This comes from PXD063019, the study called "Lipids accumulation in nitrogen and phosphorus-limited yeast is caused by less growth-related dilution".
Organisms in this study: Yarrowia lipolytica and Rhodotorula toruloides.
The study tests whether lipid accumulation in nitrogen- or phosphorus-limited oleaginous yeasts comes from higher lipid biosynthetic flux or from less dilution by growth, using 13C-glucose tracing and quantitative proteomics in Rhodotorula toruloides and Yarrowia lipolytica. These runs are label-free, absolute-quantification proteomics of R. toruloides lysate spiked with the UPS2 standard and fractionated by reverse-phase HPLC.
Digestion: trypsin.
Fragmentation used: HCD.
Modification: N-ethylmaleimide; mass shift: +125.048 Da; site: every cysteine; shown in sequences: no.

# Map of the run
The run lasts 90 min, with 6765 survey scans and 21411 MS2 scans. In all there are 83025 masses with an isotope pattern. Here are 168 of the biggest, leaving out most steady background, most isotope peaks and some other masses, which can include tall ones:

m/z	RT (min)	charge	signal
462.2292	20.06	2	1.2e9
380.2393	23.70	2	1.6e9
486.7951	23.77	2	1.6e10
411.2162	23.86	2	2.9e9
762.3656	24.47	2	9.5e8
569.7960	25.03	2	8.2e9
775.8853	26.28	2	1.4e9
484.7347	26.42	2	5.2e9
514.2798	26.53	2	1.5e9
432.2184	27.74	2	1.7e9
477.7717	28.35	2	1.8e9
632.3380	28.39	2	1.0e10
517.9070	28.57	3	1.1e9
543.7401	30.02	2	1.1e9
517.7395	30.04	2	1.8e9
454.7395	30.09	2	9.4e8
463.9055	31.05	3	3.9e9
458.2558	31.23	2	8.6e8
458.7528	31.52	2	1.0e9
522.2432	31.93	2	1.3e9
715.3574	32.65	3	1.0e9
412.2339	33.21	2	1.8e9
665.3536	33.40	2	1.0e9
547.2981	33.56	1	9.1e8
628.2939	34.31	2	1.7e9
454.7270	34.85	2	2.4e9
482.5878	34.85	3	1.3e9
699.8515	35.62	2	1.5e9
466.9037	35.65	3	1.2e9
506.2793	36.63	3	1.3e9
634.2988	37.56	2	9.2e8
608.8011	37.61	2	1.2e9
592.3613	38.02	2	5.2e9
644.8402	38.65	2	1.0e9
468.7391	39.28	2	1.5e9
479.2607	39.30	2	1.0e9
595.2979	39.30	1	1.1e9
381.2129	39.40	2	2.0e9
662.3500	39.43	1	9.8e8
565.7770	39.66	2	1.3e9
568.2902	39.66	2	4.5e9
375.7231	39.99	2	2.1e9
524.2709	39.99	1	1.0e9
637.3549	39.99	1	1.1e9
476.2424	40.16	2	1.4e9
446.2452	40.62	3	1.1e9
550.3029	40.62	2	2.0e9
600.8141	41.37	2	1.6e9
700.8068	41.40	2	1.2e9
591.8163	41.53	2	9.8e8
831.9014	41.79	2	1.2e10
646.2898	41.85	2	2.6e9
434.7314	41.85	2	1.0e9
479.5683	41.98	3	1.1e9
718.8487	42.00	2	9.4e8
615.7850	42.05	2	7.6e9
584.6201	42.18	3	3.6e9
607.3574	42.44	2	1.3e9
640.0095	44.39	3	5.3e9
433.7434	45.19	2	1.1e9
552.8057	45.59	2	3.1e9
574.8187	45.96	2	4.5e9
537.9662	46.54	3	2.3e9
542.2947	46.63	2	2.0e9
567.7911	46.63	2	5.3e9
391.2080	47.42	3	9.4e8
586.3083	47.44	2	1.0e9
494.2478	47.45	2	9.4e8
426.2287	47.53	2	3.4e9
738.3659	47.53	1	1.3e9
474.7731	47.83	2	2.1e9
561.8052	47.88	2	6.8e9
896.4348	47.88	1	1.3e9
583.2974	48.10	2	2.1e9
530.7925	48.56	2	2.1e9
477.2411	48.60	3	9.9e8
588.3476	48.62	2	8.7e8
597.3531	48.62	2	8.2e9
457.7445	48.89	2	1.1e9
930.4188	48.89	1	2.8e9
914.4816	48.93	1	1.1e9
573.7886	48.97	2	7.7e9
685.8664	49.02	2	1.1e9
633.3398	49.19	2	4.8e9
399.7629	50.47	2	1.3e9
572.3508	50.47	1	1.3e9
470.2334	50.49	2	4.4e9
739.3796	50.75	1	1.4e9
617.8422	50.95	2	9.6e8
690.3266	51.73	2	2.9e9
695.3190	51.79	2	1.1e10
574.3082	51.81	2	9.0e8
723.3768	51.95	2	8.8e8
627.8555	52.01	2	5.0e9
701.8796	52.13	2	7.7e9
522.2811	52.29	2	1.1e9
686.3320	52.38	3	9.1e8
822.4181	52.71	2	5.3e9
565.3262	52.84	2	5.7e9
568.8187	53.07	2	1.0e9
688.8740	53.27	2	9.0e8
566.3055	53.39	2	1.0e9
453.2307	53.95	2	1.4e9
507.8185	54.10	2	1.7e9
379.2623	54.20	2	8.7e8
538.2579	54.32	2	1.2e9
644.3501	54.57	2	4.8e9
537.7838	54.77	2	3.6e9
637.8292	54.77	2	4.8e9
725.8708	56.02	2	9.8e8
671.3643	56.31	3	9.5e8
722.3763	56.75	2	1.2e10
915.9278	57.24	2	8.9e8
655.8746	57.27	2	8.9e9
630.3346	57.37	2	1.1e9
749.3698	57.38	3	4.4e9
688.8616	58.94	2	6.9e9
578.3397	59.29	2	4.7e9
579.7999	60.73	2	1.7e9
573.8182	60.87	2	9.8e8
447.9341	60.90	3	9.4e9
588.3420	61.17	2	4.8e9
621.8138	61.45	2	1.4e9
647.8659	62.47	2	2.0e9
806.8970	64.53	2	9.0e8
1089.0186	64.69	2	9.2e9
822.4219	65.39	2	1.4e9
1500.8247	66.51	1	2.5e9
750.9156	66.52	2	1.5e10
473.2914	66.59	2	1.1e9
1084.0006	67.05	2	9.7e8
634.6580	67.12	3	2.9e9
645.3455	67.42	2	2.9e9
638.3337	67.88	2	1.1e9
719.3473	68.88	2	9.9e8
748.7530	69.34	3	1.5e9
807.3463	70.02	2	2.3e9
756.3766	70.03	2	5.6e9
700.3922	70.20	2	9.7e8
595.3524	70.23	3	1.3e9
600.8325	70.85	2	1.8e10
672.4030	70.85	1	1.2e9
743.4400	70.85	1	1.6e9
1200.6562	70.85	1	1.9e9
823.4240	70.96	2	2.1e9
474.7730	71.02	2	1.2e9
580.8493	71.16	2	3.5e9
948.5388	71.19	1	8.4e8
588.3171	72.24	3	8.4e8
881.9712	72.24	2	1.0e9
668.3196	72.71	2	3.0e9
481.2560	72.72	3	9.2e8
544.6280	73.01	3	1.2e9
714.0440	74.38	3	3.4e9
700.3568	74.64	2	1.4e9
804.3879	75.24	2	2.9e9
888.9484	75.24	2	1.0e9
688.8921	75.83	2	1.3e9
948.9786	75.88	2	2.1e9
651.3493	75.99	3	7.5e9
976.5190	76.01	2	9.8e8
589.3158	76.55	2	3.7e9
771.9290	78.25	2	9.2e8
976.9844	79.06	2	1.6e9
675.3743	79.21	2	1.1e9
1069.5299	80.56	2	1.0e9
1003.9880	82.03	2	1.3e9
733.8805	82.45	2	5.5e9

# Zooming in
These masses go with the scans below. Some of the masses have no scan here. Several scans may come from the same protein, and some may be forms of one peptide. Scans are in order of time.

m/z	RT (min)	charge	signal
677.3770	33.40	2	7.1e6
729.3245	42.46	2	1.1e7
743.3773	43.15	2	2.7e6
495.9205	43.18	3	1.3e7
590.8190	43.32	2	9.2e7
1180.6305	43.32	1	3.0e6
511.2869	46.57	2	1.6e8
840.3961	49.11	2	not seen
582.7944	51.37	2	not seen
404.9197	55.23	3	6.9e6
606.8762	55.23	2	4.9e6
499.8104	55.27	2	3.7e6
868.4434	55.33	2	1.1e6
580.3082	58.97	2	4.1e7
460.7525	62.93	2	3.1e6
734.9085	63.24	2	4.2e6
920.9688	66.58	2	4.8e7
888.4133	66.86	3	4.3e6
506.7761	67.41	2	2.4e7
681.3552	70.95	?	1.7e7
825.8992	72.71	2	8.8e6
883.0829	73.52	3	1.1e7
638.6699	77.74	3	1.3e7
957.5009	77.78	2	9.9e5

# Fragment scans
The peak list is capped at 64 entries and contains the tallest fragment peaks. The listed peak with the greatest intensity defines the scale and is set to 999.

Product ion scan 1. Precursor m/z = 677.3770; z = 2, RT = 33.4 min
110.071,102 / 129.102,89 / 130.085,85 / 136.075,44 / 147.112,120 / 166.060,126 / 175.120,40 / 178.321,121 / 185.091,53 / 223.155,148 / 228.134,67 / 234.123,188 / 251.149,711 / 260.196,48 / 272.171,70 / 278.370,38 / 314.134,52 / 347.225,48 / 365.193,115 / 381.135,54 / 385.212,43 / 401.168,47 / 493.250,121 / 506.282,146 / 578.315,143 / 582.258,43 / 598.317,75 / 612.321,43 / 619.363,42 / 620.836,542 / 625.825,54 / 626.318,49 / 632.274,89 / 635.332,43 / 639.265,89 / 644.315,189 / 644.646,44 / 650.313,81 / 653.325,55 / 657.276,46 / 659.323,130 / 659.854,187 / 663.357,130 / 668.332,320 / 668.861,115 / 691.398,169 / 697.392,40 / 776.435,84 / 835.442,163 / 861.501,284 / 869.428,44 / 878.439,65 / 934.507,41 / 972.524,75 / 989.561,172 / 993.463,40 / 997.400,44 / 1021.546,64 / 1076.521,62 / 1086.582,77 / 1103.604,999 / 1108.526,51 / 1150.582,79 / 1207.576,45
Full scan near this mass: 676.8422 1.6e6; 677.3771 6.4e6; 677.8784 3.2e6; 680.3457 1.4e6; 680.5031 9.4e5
First choice: LHNQGIIGSSSIK
Match probability: 99%
Other contenders: n/a
From: BY PROTMAP: gi|472583157|gb|EMS20811.1| subtilisin-like protease [Rhodosporidium toruloides NP11] gi|647397380|emb|CDR40356.1| RHTO0S05e02190g1_1 [Rhodosporidium toruloides] (FGENESH: predicted gene_6.449, A0A0K3CKB9)
Fragment annotation:
- y(11), 1103.604
- b(2), 251.149
- y(12)(2+), 620.836
- y(9), 861.501
- y(10), 989.561
- y(7), 691.398
- a(2), 223.155
- y(6), 578.315
- b(6), 663.357
- b(4), 493.250
- y(1), 147.112
- parent-NH3(2+), 668.861
- b(3), 365.193
- immonium H, 110.071
- y(1)-H2O, 129.102
- y(1)-NH3, 130.085
- b(7), 776.435
- y(11)-NH3, 1086.582
- y(10)-NH3, 972.524
- y(2), 260.196
- y(3), 347.225
- y(12)-NH3(2+), 612.321
Apparently also in the isolation window: TTESVSELPHPR (2+), giving y(1) 175.120, y(2) 272.171, y(4) 506.282, y(5) 619.363, y(7) 835.442, y(8) 934.507, y(9) 1021.546, y(10) 1150.582

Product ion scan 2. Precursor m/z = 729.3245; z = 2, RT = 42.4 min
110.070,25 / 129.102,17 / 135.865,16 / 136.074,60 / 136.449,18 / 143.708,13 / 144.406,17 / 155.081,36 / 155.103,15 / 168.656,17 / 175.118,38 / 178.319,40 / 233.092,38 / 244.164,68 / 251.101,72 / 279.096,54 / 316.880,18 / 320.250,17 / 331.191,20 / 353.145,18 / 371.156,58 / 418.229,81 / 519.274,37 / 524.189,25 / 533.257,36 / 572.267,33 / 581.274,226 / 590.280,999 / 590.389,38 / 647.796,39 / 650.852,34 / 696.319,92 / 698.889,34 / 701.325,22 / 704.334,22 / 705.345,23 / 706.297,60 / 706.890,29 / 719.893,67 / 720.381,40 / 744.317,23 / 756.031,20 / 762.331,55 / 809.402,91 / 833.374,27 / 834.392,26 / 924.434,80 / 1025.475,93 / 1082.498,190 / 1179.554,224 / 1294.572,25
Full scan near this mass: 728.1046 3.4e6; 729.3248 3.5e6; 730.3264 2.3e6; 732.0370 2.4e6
First choice: YDPGTDLYDSSPK
Match probability: 99%
Other contenders: n/a
From: Endonuclease/exonuclease/phosphatase (AAT19DRAFT_15253, A0A2T0A6Z0)
Fragment annotation:
- y(11)(2+), 590.280
- y(11)-H2O(2+), 581.274
- y(11), 1179.554
- y(10), 1082.498
- y(9), 1025.475
- y(6), 696.319
- y(7), 809.402
- y(4), 418.229
- y(8), 924.434
- a(2), 251.101
- y(2), 244.164
- immonium Y, 136.074
- int(DPGT), 371.156
- b(7), 762.331
- b(2), 279.096
- y(12)(2+), 647.796
- int(PG), 155.081
- y(5), 533.257
- y(12), 1294.572
- b(7)-H2O, 744.317
- y(3), 331.191
- y(1)-H2O, 129.102

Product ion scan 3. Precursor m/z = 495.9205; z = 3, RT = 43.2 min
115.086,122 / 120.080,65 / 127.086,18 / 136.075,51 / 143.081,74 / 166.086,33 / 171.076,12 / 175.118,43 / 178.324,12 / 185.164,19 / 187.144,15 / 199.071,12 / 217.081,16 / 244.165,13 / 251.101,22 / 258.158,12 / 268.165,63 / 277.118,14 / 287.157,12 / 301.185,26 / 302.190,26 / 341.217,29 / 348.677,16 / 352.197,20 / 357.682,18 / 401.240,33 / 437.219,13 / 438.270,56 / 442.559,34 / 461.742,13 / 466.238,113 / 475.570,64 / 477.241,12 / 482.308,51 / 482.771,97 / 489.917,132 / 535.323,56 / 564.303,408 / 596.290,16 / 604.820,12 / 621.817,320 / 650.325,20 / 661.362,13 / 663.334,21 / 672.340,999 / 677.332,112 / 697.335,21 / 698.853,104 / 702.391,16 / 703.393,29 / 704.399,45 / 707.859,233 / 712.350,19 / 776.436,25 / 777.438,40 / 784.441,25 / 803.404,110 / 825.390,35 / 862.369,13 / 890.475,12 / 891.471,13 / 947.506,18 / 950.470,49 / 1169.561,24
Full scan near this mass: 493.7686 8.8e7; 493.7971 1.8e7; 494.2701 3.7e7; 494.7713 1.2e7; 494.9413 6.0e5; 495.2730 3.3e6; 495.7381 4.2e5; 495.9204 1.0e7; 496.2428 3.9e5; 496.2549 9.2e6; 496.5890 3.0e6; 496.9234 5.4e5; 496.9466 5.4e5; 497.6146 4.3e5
First choice: AATDYYYRPPLR
Match probability: 99%
Other contenders: n/a
From: Uncharacterized protein (FGENESH: predicted gene_14.122, A0A0K3CTZ1)
Fragment annotation:
- y(10)(2+), 672.340
- y(8)(2+), 564.303
- y(9)(2+), 621.817
- y(11)(2+), 707.859
- parent-H2O(3+), 489.917
- a(2), 115.086
- y(11)-H2O(2+), 698.853
- y(7)(2+), 482.771
- b(2), 143.081
- immonium Y, 136.075
- y(4), 482.308
- y(1), 175.118
- y(6)(2+), 401.240
- y(6)-NH3, 784.441
- y(10)-H2O(2+), 663.334
- y(7)-NH3, 947.506
- int(TD), 217.081
- int(TD-H2O), 199.071

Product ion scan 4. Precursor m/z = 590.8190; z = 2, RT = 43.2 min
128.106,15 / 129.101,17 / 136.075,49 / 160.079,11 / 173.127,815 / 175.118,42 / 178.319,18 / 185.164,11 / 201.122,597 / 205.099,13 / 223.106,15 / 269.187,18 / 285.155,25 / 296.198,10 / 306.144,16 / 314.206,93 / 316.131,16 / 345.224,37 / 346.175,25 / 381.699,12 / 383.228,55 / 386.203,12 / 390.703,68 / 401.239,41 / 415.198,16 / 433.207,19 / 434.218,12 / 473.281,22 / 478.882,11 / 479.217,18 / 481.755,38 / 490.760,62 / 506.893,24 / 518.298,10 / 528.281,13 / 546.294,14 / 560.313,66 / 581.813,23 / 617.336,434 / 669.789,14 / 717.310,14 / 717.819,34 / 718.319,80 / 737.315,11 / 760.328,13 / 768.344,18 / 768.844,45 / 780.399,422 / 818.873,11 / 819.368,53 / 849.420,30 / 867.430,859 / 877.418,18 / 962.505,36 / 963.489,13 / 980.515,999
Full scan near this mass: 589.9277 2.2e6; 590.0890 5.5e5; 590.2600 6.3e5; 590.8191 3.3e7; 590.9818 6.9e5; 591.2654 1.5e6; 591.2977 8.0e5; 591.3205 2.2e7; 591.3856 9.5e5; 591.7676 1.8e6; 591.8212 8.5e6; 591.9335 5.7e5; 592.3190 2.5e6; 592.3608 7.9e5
First choice: TVLSYGSQGLR
Match probability: 99%
Other contenders: n/a
From: Calcium-transporting ATPase (AAT19DRAFT_15156, A0A2T0A6F2)
Fragment annotation:
- y(9), 980.515
- y(8), 867.430
- a(2), 173.127
- b(2), 201.122
- y(6), 617.336
- y(7), 780.399
- b(3), 314.206
- y(7)(2+), 390.703
- y(5), 560.313
- y(9)(2+), 490.760
- b(4)-H2O, 383.228
- immonium Y, 136.075
- y(1), 175.118
- b(4), 401.239
- y(9)-H2O(2+), 481.755
- y(3), 345.224
- y(9)-H2O, 962.505
- y(8)-H2O, 849.420
- parent-H2O(2+), 581.813
- y(4), 473.281
- b(5)-H2O, 546.294
- y(9)-NH3, 963.489
- int(SQGL), 386.203
- y(8)(2+), 434.218
- y(7)-H2O(2+), 381.699
- b(3)-H2O, 296.198

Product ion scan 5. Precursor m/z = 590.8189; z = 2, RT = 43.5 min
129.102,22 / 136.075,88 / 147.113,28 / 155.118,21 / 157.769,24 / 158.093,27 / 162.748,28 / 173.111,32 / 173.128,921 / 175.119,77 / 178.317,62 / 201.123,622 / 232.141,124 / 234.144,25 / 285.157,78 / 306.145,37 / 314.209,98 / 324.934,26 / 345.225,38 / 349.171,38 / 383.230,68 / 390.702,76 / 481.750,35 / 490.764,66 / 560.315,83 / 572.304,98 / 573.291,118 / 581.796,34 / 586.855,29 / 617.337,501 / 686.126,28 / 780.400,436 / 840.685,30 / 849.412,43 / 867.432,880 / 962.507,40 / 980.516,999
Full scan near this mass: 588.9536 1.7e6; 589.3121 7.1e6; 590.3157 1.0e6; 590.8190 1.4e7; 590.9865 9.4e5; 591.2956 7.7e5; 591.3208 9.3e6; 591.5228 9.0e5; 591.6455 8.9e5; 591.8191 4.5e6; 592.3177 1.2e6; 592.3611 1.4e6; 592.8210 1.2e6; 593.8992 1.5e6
Same precursor as scan 4 and at about the same time. The peaks in common include scan 4's y(3), y(5), y(6), y(7), y(7)(2+), y(8), y(9) and y(9)(2+).
First choice: TVLSYGSQGLR
Match probability: 98%
Other contenders: n/a
From: Calcium-transporting ATPase (AAT19DRAFT_15156, A0A2T0A6F2)
Fragment annotation:
- y(9), 980.516
- a(2), 173.128
- y(8), 867.432
- b(2), 201.123
- y(6), 617.337
- y(7), 780.400
- b(3), 314.209
- immonium Y, 136.075
- y(5), 560.315
- y(1), 175.119
- y(7)(2+), 390.702
- b(4)-H2O, 383.230
- y(9)(2+), 490.764
- y(9)-H2O, 962.507
- y(3), 345.225
- y(1)-NH3, 158.093

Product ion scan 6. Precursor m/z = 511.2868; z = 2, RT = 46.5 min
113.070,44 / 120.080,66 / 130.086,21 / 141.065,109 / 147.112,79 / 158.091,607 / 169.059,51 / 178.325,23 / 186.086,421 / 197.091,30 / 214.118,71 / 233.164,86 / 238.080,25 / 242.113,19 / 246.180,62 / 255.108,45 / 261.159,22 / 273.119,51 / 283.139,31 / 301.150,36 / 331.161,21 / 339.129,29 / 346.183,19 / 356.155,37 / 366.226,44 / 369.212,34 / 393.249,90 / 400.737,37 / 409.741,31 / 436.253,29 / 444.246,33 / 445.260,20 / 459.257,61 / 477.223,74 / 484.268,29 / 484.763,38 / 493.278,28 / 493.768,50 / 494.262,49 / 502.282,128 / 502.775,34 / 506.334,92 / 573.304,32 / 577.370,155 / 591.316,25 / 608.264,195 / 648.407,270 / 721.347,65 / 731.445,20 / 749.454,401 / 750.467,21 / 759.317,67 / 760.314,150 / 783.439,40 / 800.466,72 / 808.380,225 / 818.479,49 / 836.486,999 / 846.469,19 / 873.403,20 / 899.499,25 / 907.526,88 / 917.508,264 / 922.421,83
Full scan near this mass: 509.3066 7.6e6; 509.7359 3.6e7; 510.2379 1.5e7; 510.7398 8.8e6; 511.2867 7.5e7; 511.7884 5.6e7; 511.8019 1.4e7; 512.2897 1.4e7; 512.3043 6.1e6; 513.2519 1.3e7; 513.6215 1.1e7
First choice: NASTAALFVK
Match probability: 99%
Other contenders: n/a
From: Calcium-transporting ATPase (AAT19DRAFT_15156, A0A2T0A6F2)
Fragment annotation:
- y(8), 836.486
- a(2), 158.091
- b(2), 186.086
- y(7), 749.454
- y(6), 648.407
- y(5), 577.370
- parent-H2O(2+), 502.282
- y(4), 506.334
- y(3), 393.249
- y(9), 907.526
- int(LF-CO), 233.164
- y(1), 147.112
- immonium F, 120.080
- y(2), 246.180
- b(3), 273.119
- b(2)-NH3, 169.059
- y(8)-H2O, 818.479
- b(3)-H2O, 255.108
- y(7)-H2O(2+), 366.226
- b(4)-H2O, 356.155
- parent-NH3(2+), 502.775
- y(8)-H2O(2+), 409.741
- int(LF), 261.159
- y(1)-NH3, 130.086
- int(ASTA), 331.161
- y(7)-H2O, 731.445
- y(9)-H2O(2+), 445.260

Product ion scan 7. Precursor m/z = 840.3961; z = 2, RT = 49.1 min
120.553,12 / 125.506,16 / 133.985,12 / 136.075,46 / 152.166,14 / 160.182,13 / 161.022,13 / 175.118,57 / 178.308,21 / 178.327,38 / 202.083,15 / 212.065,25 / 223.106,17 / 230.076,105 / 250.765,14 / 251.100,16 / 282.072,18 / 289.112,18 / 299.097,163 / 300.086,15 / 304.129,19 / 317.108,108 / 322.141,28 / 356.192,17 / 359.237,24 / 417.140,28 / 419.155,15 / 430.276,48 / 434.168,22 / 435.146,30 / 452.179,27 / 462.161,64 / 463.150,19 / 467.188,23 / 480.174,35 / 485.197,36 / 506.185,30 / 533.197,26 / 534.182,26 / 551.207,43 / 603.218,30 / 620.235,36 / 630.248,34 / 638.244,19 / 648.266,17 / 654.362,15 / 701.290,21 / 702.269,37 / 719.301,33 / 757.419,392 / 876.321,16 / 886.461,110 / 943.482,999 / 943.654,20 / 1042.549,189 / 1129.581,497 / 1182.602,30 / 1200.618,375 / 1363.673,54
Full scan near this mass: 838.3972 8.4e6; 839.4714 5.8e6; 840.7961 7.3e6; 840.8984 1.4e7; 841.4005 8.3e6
First choice: DNSYASVGEPTEAALR
Match probability: 99%
Other contenders: n/a
From: Calcium-transporting ATPase (AAT19DRAFT_15156, A0A2T0A6F2)
Fragment annotation:
- y(9), 943.482
- y(11), 1129.581
- y(7), 757.419
- y(12), 1200.618
- y(10), 1042.549
- b(3)-H2O, 299.097
- y(8), 886.461
- b(3), 317.108
- b(2), 230.076
- b(4)-H2O, 462.161
- y(1), 175.118
- y(13), 1363.673
- y(4), 430.276
- immonium Y, 136.075
- b(5), 551.207
- b(6)-H2O, 620.235
- b(4), 480.174
- b(7)-H2O, 719.301
- y(12)-H2O, 1182.602
- int(SYA), 322.141
- a(4), 452.179
- b(5)-H2O, 533.197
- b(5)-NH3, 534.182
- b(2)-H2O, 212.065
- y(3), 359.237
- int(SYA-H2O), 304.129
- b(6), 638.244
- a(3), 289.112
- int(SY-CO), 223.106
- int(SY), 251.100
- a(2), 202.083

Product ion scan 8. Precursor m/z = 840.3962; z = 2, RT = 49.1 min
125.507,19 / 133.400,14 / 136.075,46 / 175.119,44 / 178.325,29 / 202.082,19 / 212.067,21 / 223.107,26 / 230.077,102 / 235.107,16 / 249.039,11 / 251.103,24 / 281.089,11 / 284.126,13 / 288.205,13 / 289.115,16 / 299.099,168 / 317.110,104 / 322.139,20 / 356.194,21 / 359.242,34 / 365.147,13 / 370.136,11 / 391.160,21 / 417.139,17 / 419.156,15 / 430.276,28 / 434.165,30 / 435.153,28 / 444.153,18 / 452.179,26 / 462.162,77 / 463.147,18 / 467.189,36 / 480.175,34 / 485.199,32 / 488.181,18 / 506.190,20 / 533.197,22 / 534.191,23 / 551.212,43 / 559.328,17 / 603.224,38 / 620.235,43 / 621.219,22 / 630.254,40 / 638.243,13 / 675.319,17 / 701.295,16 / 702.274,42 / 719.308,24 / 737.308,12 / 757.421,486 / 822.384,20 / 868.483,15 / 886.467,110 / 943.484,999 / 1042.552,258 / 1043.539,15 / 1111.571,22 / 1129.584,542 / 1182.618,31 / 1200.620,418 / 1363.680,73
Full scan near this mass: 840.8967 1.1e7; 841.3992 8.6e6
Same precursor as scan 7 and at about the same time. Shared peaks include scan 7's y(4), y(7), y(8), y(9), y(10), y(11), y(12) and y(13).
First choice: DNSYASVGEPTEAALR
Match probability: 99%
Other contenders: n/a
From: Calcium-transporting ATPase (AAT19DRAFT_15156, A0A2T0A6F2)
Fragment annotation:
- y(9), 943.484
- y(11), 1129.584
- y(7), 757.421
- y(12), 1200.620
- y(10), 1042.552
- b(3)-H2O, 299.099
- y(8), 886.467
- b(3), 317.110
- b(2), 230.077
- b(4)-H2O, 462.162
- y(13), 1363.680
- immonium Y, 136.075
- y(1), 175.119
- b(5), 551.212
- b(6)-H2O, 620.235
- b(4), 480.175
- y(3), 359.242
- y(12)-H2O, 1182.618
- y(4), 430.276
- int(SY-CO), 223.107
- a(4), 452.179
- b(7)-H2O, 719.308
- int(SY), 251.103
- b(5)-NH3, 534.191
- y(11)-H2O, 1111.571
- b(6)-NH3, 621.219
- b(5)-H2O, 533.197
- b(2)-H2O, 212.067
- int(SYA), 322.139
- a(2), 202.082
- b(4)-NH3, 463.147
- y(5), 559.328
- a(3), 289.115
- int(YA), 235.107
- b(6), 638.243
- int(GEP), 284.126
- y(2), 288.205
- int(NSY), 365.147
- b(7), 737.308

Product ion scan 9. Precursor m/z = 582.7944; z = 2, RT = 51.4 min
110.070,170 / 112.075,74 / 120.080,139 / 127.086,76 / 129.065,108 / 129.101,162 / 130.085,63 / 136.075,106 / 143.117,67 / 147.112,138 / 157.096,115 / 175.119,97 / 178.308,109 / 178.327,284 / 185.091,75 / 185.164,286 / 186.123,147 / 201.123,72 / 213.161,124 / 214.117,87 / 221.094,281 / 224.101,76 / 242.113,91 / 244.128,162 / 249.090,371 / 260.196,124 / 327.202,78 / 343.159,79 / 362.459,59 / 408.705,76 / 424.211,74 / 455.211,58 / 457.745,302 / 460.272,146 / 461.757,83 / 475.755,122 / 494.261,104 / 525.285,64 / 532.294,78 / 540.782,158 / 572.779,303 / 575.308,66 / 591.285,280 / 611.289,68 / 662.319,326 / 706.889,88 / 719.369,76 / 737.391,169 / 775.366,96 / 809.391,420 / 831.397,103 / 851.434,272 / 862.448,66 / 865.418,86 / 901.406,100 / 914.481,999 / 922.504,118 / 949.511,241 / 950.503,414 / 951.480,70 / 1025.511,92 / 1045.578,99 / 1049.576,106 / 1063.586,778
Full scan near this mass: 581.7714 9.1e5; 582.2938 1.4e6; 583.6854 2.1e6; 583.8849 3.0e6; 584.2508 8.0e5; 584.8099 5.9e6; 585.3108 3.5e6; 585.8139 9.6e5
First choice: unknown

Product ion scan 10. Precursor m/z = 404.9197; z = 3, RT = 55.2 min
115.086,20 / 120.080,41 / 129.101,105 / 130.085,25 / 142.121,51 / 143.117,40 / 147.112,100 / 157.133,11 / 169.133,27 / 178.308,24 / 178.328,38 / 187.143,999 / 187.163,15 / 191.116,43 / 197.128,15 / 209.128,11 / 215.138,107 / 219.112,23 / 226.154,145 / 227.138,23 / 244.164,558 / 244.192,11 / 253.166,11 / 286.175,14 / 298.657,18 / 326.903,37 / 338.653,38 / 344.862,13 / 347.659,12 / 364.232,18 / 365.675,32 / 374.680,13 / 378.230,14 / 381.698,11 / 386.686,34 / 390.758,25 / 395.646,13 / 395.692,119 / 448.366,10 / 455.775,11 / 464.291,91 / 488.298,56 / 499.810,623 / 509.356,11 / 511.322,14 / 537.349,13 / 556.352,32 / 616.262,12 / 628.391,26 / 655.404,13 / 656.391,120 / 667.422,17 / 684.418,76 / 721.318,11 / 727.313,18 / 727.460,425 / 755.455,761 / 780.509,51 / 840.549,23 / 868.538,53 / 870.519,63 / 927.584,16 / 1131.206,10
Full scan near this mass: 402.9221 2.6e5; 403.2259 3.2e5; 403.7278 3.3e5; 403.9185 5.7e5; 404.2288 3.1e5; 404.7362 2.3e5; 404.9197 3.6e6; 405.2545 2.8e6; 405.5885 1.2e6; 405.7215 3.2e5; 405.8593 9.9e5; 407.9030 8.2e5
First choice: TIAFLRPAVPK
Match probability: 99%
Other contenders: n/a
From: Dipeptidyl-peptidase V (AAT19DRAFT_8736, A0A2T0AI30)
Fragment annotation:
- a(2), 187.143
- y(9)(2+), 499.810
- y(2), 244.164
- y(2)-H2O, 226.154
- b(2), 215.138
- y(1)-H2O, 129.101
- y(1), 147.112
- y(8)(2+), 464.291
- b(6)-H2O, 684.418
- b(8), 870.519
- int(AFLR), 488.298
- y(7), 780.509
- int(AF-CO), 191.116
- immonium F, 120.080
- y(10)(2+), 556.352
- y(1)-NH3, 130.085
- y(7)(2+), 390.758
- y(2)-NH3, 227.138
- int(AF), 219.112
- y(6), 667.422
- y(8), 927.584
- b(2)-H2O, 197.128
- y(5), 511.322
- b(3), 286.175
- y(8)-NH3(2+), 455.775

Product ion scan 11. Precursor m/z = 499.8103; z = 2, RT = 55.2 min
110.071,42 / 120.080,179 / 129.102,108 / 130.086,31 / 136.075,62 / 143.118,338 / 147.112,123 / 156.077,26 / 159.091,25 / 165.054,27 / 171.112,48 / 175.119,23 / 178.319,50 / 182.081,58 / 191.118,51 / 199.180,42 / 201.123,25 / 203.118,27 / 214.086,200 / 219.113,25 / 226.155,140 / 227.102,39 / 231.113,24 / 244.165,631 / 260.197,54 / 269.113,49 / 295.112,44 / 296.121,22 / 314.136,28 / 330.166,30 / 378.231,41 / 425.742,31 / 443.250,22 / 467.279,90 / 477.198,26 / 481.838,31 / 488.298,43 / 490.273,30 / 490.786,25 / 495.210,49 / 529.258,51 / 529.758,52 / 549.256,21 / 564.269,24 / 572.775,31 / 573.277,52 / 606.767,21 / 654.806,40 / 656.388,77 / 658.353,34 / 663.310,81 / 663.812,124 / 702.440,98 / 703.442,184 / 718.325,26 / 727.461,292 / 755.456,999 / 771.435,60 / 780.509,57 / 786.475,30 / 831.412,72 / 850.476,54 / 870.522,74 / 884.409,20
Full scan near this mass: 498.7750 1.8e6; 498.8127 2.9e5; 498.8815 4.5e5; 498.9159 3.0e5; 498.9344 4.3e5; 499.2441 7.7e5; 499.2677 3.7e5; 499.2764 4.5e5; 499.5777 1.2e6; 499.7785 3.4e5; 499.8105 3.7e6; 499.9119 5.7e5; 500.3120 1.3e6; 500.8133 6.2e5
Relative to scan 10, the neutral mass is about 214.13 Da lighter. The two peak together, so the shorter may have broken off the longer in the ion source. The peaks in common include scan 10's y(1), y(2) and y(7). Shifted by that mass: scan 10's b(8) to 656.388 (b(6) here).
First choice: AFLRPAVPK
Match probability: 98%
Other contenders: n/a
From: Dipeptidyl-peptidase V (AAT19DRAFT_8736, A0A2T0AI30)
Fragment annotation:
- b(7), 755.456
- y(2), 244.165
- int(AV-CO), 143.118
- a(7), 727.461
- immonium F, 120.080
- y(2)-H2O, 226.155
- y(1), 147.112
- y(1)-H2O, 129.102
- b(6), 656.388
- y(7), 780.509
- a(2), 191.118
- int(AV), 171.112
- b(4), 488.298
- b(7)(2+), 378.231
- y(1)-NH3, 130.086
- b(2), 219.113

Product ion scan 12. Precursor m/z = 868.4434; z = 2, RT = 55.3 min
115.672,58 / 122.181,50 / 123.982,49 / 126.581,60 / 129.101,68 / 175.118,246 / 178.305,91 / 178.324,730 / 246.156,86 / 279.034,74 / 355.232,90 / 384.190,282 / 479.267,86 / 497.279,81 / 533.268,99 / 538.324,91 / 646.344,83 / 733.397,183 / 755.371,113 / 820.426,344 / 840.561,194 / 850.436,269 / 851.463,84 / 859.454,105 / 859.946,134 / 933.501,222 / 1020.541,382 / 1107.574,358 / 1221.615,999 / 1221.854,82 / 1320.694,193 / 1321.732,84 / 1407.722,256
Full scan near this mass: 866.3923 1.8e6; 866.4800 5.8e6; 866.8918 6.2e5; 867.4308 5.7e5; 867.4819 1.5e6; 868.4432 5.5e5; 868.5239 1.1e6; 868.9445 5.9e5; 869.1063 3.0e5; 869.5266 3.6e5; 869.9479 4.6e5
First choice: IGSASVNSSLSSLSAQ(+0.98)AR
Match probability: 95%
Other contenders: n/a
From: Calcium-transporting ATPase (AAT19DRAFT_15156, A0A2T0A6F2)
Fragment annotation:
- y(12), 1221.615
- y(10), 1020.541
- y(11), 1107.574
- y(8), 820.426
- y(14), 1407.722
- y(1), 175.118
- y(9), 933.501
- y(13), 1320.694
- y(7), 733.397
- parent-NH3(2+), 859.946
- parent-H2O(2+), 859.454
- y(5), 533.268
- y(2), 246.156
- y(6), 646.344
- b(6)-H2O, 497.279

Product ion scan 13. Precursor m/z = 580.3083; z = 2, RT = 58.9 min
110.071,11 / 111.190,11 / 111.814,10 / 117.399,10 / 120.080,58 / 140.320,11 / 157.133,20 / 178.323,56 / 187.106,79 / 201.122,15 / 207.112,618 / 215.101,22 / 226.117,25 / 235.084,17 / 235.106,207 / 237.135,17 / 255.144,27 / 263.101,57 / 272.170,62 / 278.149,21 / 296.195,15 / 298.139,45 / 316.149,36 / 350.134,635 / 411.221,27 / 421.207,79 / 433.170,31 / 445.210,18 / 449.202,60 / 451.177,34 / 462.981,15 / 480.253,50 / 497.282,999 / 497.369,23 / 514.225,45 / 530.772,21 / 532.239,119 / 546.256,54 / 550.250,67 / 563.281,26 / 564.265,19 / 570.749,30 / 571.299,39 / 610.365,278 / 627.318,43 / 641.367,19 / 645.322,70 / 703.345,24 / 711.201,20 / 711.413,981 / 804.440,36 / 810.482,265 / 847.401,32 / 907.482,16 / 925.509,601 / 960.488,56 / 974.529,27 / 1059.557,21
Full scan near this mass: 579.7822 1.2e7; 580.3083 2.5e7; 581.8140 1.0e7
First choice: SFDVTIPQPR
Match probability: 99%
Other contenders: n/a
From: BY PROTMAP: gi|472583157|gb|EMS20811.1| subtilisin-like protease [Rhodosporidium toruloides NP11] gi|647397380|emb|CDR40356.1| RHTO0S05e02190g1_1 [Rhodosporidium toruloides] (FGENESH: predicted gene_6.449, A0A0K3CKB9)
Fragment annotation:
- y(4), 497.282
- y(6), 711.413
- b(3), 350.134
- a(2), 207.112
- y(8), 925.509
- y(5), 610.365
- y(7), 810.482
- b(2), 235.106
- b(5)-H2O, 532.239
- int(DV-CO), 187.106
- a(4), 421.207
- b(6)-H2O, 645.322
- b(5), 550.250
- y(2), 272.170
- b(4), 449.202
- immonium F, 120.080
- int(FD), 263.101
- y(4)-NH3, 480.253
- int(DVT-H2O), 298.139
- parent-H2O(2+), 571.299
- int(DVT), 316.149
- y(2)-NH3, 255.144
- int(PQ), 226.117
- int(DV), 215.101
- int(VT), 201.122

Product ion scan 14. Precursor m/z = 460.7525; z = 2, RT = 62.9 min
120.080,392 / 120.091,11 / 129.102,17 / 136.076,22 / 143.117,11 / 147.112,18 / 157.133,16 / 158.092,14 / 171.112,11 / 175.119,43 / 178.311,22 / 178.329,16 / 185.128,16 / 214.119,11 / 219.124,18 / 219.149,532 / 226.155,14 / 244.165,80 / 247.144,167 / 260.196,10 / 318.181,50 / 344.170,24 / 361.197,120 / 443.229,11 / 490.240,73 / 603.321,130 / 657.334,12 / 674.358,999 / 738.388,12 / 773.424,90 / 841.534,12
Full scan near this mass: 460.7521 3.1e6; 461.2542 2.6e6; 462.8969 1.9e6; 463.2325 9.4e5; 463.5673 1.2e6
First choice: FVALEWR
Match probability: 99%
Other contenders: n/a
From: Endonuclease/exonuclease/phosphatase (AAT19DRAFT_15253, A0A2T0A6Z0)
Fragment annotation:
- y(5), 674.358
- a(2), 219.149
- immonium F, 120.080
- b(2), 247.144
- y(4), 603.321
- y(2), 361.197
- y(6), 773.424
- y(3), 490.240
- b(3), 318.181
- y(1), 175.119
- y(2)-NH3, 344.170
- int(AL-CO), 157.133
- int(AL), 185.128
- y(1)-NH3, 158.092
- y(5)-NH3, 657.334
- int(VA), 171.112
- int(VA-CO), 143.117

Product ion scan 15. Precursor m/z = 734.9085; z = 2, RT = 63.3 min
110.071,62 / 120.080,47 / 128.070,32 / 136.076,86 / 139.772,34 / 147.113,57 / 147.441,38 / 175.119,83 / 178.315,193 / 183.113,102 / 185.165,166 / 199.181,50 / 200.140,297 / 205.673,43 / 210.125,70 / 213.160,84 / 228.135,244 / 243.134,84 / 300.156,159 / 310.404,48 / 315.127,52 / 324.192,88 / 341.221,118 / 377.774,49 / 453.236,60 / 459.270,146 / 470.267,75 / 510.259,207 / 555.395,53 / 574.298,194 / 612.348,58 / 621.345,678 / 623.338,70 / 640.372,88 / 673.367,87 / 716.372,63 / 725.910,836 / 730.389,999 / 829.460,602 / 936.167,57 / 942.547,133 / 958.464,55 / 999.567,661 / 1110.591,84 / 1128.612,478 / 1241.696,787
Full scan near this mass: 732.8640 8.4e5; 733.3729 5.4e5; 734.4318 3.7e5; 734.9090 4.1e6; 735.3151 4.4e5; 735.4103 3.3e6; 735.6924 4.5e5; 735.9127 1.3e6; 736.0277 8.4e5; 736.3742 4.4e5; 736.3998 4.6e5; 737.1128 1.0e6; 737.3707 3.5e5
First choice: QVLEGLVGVDGVQR
Match probability: 99%
Other contenders: n/a
From: BY PROTMAP: gi|472583157|gb|EMS20811.1| subtilisin-like protease [Rhodosporidium toruloides NP11] gi|647397380|emb|CDR40356.1| RHTO0S05e02190g1_1 [Rhodosporidium toruloides] (FGENESH: predicted gene_6.449, A0A0K3CKB9)
Fragment annotation:
- y(7), 730.389
- parent-H2O(2+), 725.910
- y(12), 1241.696
- y(12)(2+), 621.345
- y(10), 999.567
- y(8), 829.460
- y(11), 1128.612
- a(2), 200.140
- b(2), 228.135
- b(5)-NH3, 510.259
- y(5), 574.298
- int(VL-CO), 185.165
- int(LEG), 300.156
- y(4), 459.270
- y(9), 942.547
- b(3), 341.221
- b(6), 640.372
- b(3)-NH3, 324.192
- y(6), 673.367
- int(VL), 213.160
- int(LE), 243.134
- y(11)-H2O, 1110.591
- y(1), 175.119
- b(4), 470.267
- b(2)-H2O, 210.125
- b(6)-NH3, 623.338
- b(4)-NH3, 453.236
- y(12)-H2O(2+), 612.348

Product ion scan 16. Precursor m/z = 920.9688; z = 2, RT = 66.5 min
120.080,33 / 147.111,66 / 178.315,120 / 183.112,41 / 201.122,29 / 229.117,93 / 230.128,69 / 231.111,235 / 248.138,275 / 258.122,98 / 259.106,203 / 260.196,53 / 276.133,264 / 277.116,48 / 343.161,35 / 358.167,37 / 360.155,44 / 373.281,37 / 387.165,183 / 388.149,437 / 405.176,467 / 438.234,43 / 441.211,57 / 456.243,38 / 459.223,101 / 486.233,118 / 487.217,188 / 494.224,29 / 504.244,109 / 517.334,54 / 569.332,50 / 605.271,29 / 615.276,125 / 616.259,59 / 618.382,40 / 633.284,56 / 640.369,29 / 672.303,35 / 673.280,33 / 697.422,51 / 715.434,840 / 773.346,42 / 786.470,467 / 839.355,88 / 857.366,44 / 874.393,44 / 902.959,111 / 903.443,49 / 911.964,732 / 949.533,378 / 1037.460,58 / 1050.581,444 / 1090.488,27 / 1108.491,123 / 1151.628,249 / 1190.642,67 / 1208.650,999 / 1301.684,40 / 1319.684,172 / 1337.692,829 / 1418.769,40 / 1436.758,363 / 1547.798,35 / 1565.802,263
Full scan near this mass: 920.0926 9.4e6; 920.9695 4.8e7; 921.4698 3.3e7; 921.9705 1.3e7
First choice: QFEVEGTTYAPTGSLLK
Match probability: 99%
Other contenders: n/a
From: Calcium-transporting ATPase (AAT19DRAFT_15156, A0A2T0A6F2)
Fragment annotation:
- y(12), 1208.650
- y(7), 715.434
- y(13), 1337.692
- parent-H2O(2+), 911.964
- y(8), 786.470
- b(3), 405.176
- y(10), 1050.581
- b(3)-NH3, 388.149
- y(9), 949.533
- y(14), 1436.758
- a(2), 248.138
- b(2), 276.133
- y(15), 1565.802
- y(11), 1151.628
- b(2)-NH3, 259.106
- b(4)-NH3, 487.217
- b(3)-H2O, 387.165
- y(13)-H2O, 1319.684
- b(5)-H2O, 615.276
- b(10)-H2O, 1108.491
- b(4)-H2O, 486.233
- b(4), 504.244
- b(2)-H2O, 258.122
- int(EV), 229.117
- y(12)-H2O, 1190.642
- y(1), 147.111
- b(5)-NH3, 616.259
- b(9)-H2O, 1037.460
- b(5), 633.284
- y(5), 517.334
- y(2), 260.196
- y(7)-H2O, 697.422
- int(PTGSLL), 569.332
- int(FE), 277.116
- b(8)-H2O, 874.393
- b(7)-H2O, 773.346
- int(SL-H2O), 183.112
- y(6), 618.382
- int(PTGSL), 456.243
- y(3), 373.281
- y(15)-H2O, 1547.798
- int(PTGS), 343.161
- b(6)-H2O, 672.303
- b(6)-NH3, 673.280
- immonium F, 120.080
- int(SL), 201.122

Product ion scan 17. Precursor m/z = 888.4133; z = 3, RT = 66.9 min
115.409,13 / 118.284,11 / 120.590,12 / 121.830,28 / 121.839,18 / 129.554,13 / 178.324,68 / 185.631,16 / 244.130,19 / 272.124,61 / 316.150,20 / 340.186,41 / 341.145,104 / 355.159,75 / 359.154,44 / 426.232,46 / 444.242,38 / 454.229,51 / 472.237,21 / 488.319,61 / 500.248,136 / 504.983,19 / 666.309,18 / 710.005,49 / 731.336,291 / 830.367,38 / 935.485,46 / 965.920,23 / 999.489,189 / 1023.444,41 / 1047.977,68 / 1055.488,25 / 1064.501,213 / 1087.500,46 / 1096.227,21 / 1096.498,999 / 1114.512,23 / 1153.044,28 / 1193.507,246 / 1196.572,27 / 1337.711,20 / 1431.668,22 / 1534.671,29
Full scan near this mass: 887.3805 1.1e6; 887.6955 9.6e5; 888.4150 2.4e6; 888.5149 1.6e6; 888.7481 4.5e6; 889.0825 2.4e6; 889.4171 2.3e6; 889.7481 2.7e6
First choice: DGVSLPPASAYAGDTFDPHVM(+15.99)TGVDK
Match probability: 90%
Other contenders: n/a
From: BY PROTMAP: gi|472583157|gb|EMS20811.1| subtilisin-like protease [Rhodosporidium toruloides NP11] gi|647397380|emb|CDR40356.1| RHTO0S05e02190g1_1 [Rhodosporidium toruloides] (FGENESH: predicted gene_6.449, A0A0K3CKB9)
Fragment annotation:
- y(21)(2+), 1096.498
- y(21)-CH4SO(2+), 1064.501
- y(9), 999.489
- y(9)(2+), 500.248
- b(4)-H2O, 341.145
- y(20)(2+), 1047.977
- b(3), 272.124
- b(5)-H2O, 454.229
- y(21)-H2O(2+), 1087.500
- y(9)-CH4SO, 935.485
- b(4), 359.154
- a(5), 444.242
- y(14), 1534.671
- y(22)(2+), 1153.044
- y(23)(2+), 1196.572
- y(10), 1114.512
- b(5), 472.237
- a(3), 244.130
- y(6), 666.309

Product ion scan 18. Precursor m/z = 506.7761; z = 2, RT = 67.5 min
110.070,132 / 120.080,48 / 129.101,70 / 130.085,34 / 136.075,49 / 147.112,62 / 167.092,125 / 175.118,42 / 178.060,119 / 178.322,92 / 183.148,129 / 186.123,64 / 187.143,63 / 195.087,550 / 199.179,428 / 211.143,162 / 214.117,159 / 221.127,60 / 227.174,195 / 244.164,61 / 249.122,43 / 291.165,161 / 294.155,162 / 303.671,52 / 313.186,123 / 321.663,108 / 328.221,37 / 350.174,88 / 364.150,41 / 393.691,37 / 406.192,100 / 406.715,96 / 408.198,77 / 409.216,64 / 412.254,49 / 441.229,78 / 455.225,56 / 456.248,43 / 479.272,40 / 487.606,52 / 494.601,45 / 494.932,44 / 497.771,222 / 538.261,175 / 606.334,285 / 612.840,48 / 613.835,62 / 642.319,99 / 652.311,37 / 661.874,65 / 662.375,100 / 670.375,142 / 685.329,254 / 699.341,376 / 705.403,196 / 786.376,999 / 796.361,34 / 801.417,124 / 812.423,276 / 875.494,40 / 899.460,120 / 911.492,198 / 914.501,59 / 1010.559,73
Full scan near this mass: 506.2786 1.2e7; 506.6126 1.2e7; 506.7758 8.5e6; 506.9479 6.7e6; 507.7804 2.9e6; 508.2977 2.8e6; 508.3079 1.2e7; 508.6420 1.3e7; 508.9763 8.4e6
First choice: LLTFEFSR
Match probability: 95%
Other contenders: n/a
From: Calcium-transporting ATPase (AAT19DRAFT_15156, A0A2T0A6F2)
Fragment annotation:
- y(6), 786.376
- a(2), 199.179
- y(5), 685.329
- parent-H2O(2+), 497.771
- b(2), 227.174
- y(4), 538.261
- y(7), 899.460
- y(7)-H2O(2+), 441.229
- y(3), 409.216
- immonium F, 120.080
- y(1), 175.118
- int(EFS), 364.150
- y(6)(2+), 393.691
- b(3), 328.221
Apparently also in the isolation window: GHVNVVVIGHVDSGK (3+), giving y(1) 147.112, b(2) 195.087, y(3) 291.165, b(3) 294.155, y(4) 406.192, b(4) 408.198, b(6) 606.334, y(6) 642.319, y(7) 699.341, b(7) 705.403, y(8) 812.423, y(9) 911.492, y(10) 1010.559

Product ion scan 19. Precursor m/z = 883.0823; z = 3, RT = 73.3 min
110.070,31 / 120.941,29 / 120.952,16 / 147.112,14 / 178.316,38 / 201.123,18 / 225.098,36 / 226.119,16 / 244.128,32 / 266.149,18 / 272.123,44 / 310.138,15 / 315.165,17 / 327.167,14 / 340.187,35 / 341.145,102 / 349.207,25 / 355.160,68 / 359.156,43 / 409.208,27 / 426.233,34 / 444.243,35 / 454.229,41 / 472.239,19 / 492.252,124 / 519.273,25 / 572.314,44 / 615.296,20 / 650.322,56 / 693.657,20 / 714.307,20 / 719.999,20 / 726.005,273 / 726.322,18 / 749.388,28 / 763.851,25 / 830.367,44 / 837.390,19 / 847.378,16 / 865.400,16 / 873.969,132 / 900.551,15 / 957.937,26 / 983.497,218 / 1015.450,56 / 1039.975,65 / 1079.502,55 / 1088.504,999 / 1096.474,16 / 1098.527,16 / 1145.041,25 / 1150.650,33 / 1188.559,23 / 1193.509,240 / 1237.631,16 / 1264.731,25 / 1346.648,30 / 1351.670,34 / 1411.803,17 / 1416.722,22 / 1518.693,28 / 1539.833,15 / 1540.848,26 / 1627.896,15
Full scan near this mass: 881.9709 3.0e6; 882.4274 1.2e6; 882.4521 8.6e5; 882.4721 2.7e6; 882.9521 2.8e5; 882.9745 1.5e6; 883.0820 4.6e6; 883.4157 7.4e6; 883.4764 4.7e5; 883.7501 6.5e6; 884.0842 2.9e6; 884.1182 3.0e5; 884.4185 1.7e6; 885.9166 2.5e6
Compared with scan 17, this peptide measures about 15.99 Da lighter. Recurring here: scan 17's b(3), b(4) and b(5). Shifted by that mass, divided by the ion's charge: that scan's y(6) to 650.322, y(9) to 983.497, y(9)(2+) to 492.252, y(10) to 1098.527, y(14) to 1518.693.
First choice: DGVSLPPASAYAGDTFDPHVMTGVDK
Match probability: 90%
Other contenders: n/a
From: BY PROTMAP: gi|472583157|gb|EMS20811.1| subtilisin-like protease [Rhodosporidium toruloides NP11] gi|647397380|emb|CDR40356.1| RHTO0S05e02190g1_1 [Rhodosporidium toruloides] (FGENESH: predicted gene_6.449, A0A0K3CKB9)
Fragment annotation:
- y(21)(2+), 1088.504
- y(9), 983.497
- y(9)(2+), 492.252
- b(4)-H2O, 341.145
- y(20)(2+), 1039.975
- y(6), 650.322
- y(21)-H2O(2+), 1079.502
- b(3), 272.123
- b(4), 359.156
- b(5)-H2O, 454.229
- a(5), 444.243
- a(3), 244.128
- immonium H, 110.070
- y(12), 1346.648
- y(14), 1518.693
- y(7), 749.388
- y(22)(2+), 1145.041
- y(5), 519.273
- y(23)(2+), 1188.559
- b(5), 472.239
- int(PPA), 266.149
- int(SL), 201.123
- y(10), 1098.527
- y(1), 147.112
- int(PASA), 327.167

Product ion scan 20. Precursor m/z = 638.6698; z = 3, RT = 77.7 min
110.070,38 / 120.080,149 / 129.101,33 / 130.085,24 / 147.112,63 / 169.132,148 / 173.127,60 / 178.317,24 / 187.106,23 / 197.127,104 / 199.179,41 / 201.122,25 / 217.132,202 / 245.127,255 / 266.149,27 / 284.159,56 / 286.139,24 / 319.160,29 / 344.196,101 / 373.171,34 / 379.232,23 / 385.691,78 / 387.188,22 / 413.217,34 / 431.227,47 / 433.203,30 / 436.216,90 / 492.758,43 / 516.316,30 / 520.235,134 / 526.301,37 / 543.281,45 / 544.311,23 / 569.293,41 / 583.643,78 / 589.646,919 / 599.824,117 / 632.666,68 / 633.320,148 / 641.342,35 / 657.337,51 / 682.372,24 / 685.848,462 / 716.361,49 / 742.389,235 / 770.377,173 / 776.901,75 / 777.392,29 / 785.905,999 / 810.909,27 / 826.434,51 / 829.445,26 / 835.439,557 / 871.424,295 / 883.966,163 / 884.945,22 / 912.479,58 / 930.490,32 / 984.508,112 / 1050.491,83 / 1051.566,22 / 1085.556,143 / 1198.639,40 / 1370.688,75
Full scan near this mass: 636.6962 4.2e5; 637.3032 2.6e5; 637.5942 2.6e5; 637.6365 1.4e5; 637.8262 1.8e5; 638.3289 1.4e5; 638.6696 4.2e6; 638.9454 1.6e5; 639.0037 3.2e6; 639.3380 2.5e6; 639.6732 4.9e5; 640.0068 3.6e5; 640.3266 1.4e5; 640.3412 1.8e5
First choice: FPVSIGDLTITHLSNGDK
Match probability: 99%
Other contenders: n/a
From: Dipeptidyl-peptidase V (AAT19DRAFT_8736, A0A2T0AI30)
Fragment annotation:
- y(15)(2+), 785.905
- y(17)(3+), 589.646
- y(16)(2+), 835.439
- y(13)(2+), 685.848
- y(8), 871.424
- b(2), 245.127
- y(14)(2+), 742.389
- a(2), 217.132
- y(7), 770.377
- y(17)(2+), 883.966
- immonium F, 120.080
- y(6), 633.320
- int(PV-CO), 169.132
- y(10), 1085.556
- y(5), 520.235
- y(11)(2+), 599.824
- y(9), 984.508
- int(PV), 197.127
- b(3), 344.196
- y(8)(2+), 436.216
- y(7)(2+), 385.691
- y(13), 1370.688
- y(15)-H2O(2+), 776.901
- parent-H2O(3+), 632.666
- y(1), 147.112
- int(SI-CO), 173.127
- b(9)-H2O, 912.479
- int(PVS), 284.159
- y(12)(2+), 657.337
- y(16)-H2O(2+), 826.434
- b(7), 716.361
- b(4), 431.227
- y(10)(2+), 543.281
- y(9)(2+), 492.758
- int(PVSIGD), 569.293
- y(11), 1198.639
- immonium H, 110.070
- b(5)-H2O, 526.301
- b(12)(2+), 641.342
- int(SIGD), 373.171
- b(4)-H2O, 413.217
- y(1)-H2O, 129.101
- b(9), 930.490
- y(4), 433.203
- a(5), 516.316
- y(15)-NH3(2+), 777.392
- y(3), 319.160
- int(PVS-H2O), 266.149
- b(8), 829.445
- int(SI), 201.122
- y(1)-NH3, 130.085
- int(IGD), 286.139
- int(VS), 187.106
- b(5), 544.311
- int(GDLT), 387.188

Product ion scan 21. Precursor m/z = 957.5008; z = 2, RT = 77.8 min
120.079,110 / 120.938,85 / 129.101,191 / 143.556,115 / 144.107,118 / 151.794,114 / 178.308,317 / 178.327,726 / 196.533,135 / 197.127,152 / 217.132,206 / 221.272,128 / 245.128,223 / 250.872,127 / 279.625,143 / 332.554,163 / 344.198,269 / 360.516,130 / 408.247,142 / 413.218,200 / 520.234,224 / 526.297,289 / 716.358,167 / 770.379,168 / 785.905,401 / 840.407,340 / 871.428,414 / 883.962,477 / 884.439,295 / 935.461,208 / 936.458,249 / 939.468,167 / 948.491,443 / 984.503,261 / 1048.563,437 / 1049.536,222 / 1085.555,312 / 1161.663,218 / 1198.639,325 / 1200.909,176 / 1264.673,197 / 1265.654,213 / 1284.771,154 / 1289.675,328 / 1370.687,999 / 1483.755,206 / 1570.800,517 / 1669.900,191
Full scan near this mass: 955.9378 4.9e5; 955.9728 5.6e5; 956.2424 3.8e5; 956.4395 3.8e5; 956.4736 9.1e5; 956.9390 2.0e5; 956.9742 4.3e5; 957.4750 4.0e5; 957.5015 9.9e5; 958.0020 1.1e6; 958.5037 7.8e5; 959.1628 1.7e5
The same neutral mass as scan 20, at another charge and at about the same time. Recurring here: scan 20's y(7), y(8), y(9), y(10), y(11), y(13), y(15)(2+) and y(17)(2+).
First choice: FPVSIGDLTITHLSNGDK
Match probability: 99%
Other contenders: n/a
From: Dipeptidyl-peptidase V (AAT19DRAFT_8736, A0A2T0AI30)
Fragment annotation:
- y(13), 1370.687
- y(15), 1570.800
- y(17)(2+), 883.962
- parent-H2O(2+), 948.491
- y(8), 871.428
- y(15)(2+), 785.905
- y(11), 1198.639
- y(10), 1085.555
- b(17)(2+), 884.439
- b(5)-H2O, 526.297
- b(3), 344.198
- y(9), 984.503
- y(5), 520.234
- b(2), 245.128
- y(14), 1483.755
- a(2), 217.132
- b(4)-H2O, 413.218
- y(16), 1669.900
- y(1)-H2O, 129.101
- y(7), 770.379
- b(7), 716.358
- int(PV), 197.127
- immonium F, 120.079

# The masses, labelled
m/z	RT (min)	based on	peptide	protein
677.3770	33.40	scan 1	LHNQGIIGSSSIK	BY PROTMAP: gi|472583157|gb|EMS20811.1| subtilisin-like protease [Rhodosporidium toruloides NP11] gi|647397380|emb|CDR40356.1| RHTO0S05e02190g1_1 [Rhodosporidium toruloides] (A0A0K3CKB9)
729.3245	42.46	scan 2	YDPGTDLYDSSPK	Endonuclease/exonuclease/phosphatase (A0A2T0A6Z0)
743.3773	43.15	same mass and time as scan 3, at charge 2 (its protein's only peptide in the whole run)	AATDYYYRPPLR	Uncharacterized protein (A0A0K3CTZ1) (rests on one peptide)
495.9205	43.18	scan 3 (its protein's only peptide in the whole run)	AATDYYYRPPLR	Uncharacterized protein (A0A0K3CTZ1) (rests on one peptide)
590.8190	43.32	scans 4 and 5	TVLSYGSQGLR	Calcium-transporting ATPase (A0A2T0A6F2)
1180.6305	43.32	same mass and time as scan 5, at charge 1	TVLSYGSQGLR	Calcium-transporting ATPase (A0A2T0A6F2)
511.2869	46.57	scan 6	NASTAALFVK	Calcium-transporting ATPase (A0A2T0A6F2)
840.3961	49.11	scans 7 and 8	DNSYASVGEPTEAALR	Calcium-transporting ATPase (A0A2T0A6F2)
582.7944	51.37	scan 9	unknown	-
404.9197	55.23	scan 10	TIAFLRPAVPK	Dipeptidyl-peptidase V (A0A2T0AI30)
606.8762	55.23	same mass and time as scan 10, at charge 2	TIAFLRPAVPK	Dipeptidyl-peptidase V (A0A2T0AI30)
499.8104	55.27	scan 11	AFLRPAVPK	Dipeptidyl-peptidase V (A0A2T0AI30)
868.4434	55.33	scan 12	IGSASVNSSLSSLSAQ(+0.98)AR	Calcium-transporting ATPase (A0A2T0A6F2)
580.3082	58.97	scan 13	SFDVTIPQPR	BY PROTMAP: gi|472583157|gb|EMS20811.1| subtilisin-like protease [Rhodosporidium toruloides NP11] gi|647397380|emb|CDR40356.1| RHTO0S05e02190g1_1 [Rhodosporidium toruloides] (A0A0K3CKB9)
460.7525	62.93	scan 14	FVALEWR	Endonuclease/exonuclease/phosphatase (A0A2T0A6Z0)
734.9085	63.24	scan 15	QVLEGLVGVDGVQR	BY PROTMAP: gi|472583157|gb|EMS20811.1| subtilisin-like protease [Rhodosporidium toruloides NP11] gi|647397380|emb|CDR40356.1| RHTO0S05e02190g1_1 [Rhodosporidium toruloides] (A0A0K3CKB9)
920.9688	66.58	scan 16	QFEVEGTTYAPTGSLLK	Calcium-transporting ATPase (A0A2T0A6F2)
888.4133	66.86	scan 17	DGVSLPPASAYAGDTFDPHVM(+15.99)TGVDK	BY PROTMAP: gi|472583157|gb|EMS20811.1| subtilisin-like protease [Rhodosporidium toruloides NP11] gi|647397380|emb|CDR40356.1| RHTO0S05e02190g1_1 [Rhodosporidium toruloides] (A0A0K3CKB9)
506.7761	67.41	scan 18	LLTFEFSR	Calcium-transporting ATPase (A0A2T0A6F2)
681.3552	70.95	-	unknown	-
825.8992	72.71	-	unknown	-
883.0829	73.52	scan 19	DGVSLPPASAYAGDTFDPHVMTGVDK	BY PROTMAP: gi|472583157|gb|EMS20811.1| subtilisin-like protease [Rhodosporidium toruloides NP11] gi|647397380|emb|CDR40356.1| RHTO0S05e02190g1_1 [Rhodosporidium toruloides] (A0A0K3CKB9)
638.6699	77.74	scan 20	FPVSIGDLTITHLSNGDK	Dipeptidyl-peptidase V (A0A2T0AI30)
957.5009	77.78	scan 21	FPVSIGDLTITHLSNGDK	Dipeptidyl-peptidase V (A0A2T0AI30)

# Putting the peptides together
- Scans 1, 13, 15, 17 and 19: 4 peptides of BY PROTMAP: gi|472583157|gb|EMS20811.1| subtilisin-like protease [Rhodosporidium toruloides NP11] gi|647397380|emb|CDR40356.1| RHTO0S05e02190g1_1 [Rhodosporidium toruloides] (FGENESH: predicted gene_6.449, A0A0K3CKB9). These scans cover residues 135-148, 189-227 and 752-761 of its 1009 residues.
- Scans 2 and 14: 2 peptides of Endonuclease/exonuclease/phosphatase (AAT19DRAFT_15253, A0A2T0A6Z0). These scans cover residues 256-262 and 837-849 of its 932 residues.
- Scans 4, 5, 6, 7, 8, 12, 16 and 18: 6 peptides of Calcium-transporting ATPase (AAT19DRAFT_15156, A0A2T0A6F2). These scans cover residues 374-390, 427-442, 448-465, 480-487, 500-509 and 542-552 of its 994 residues.
- Scans 10, 11, 20 and 21: 3 peptides of Dipeptidyl-peptidase V (AAT19DRAFT_8736, A0A2T0AI30). These scans cover residues 99-109 and 167-184 of its 817 residues.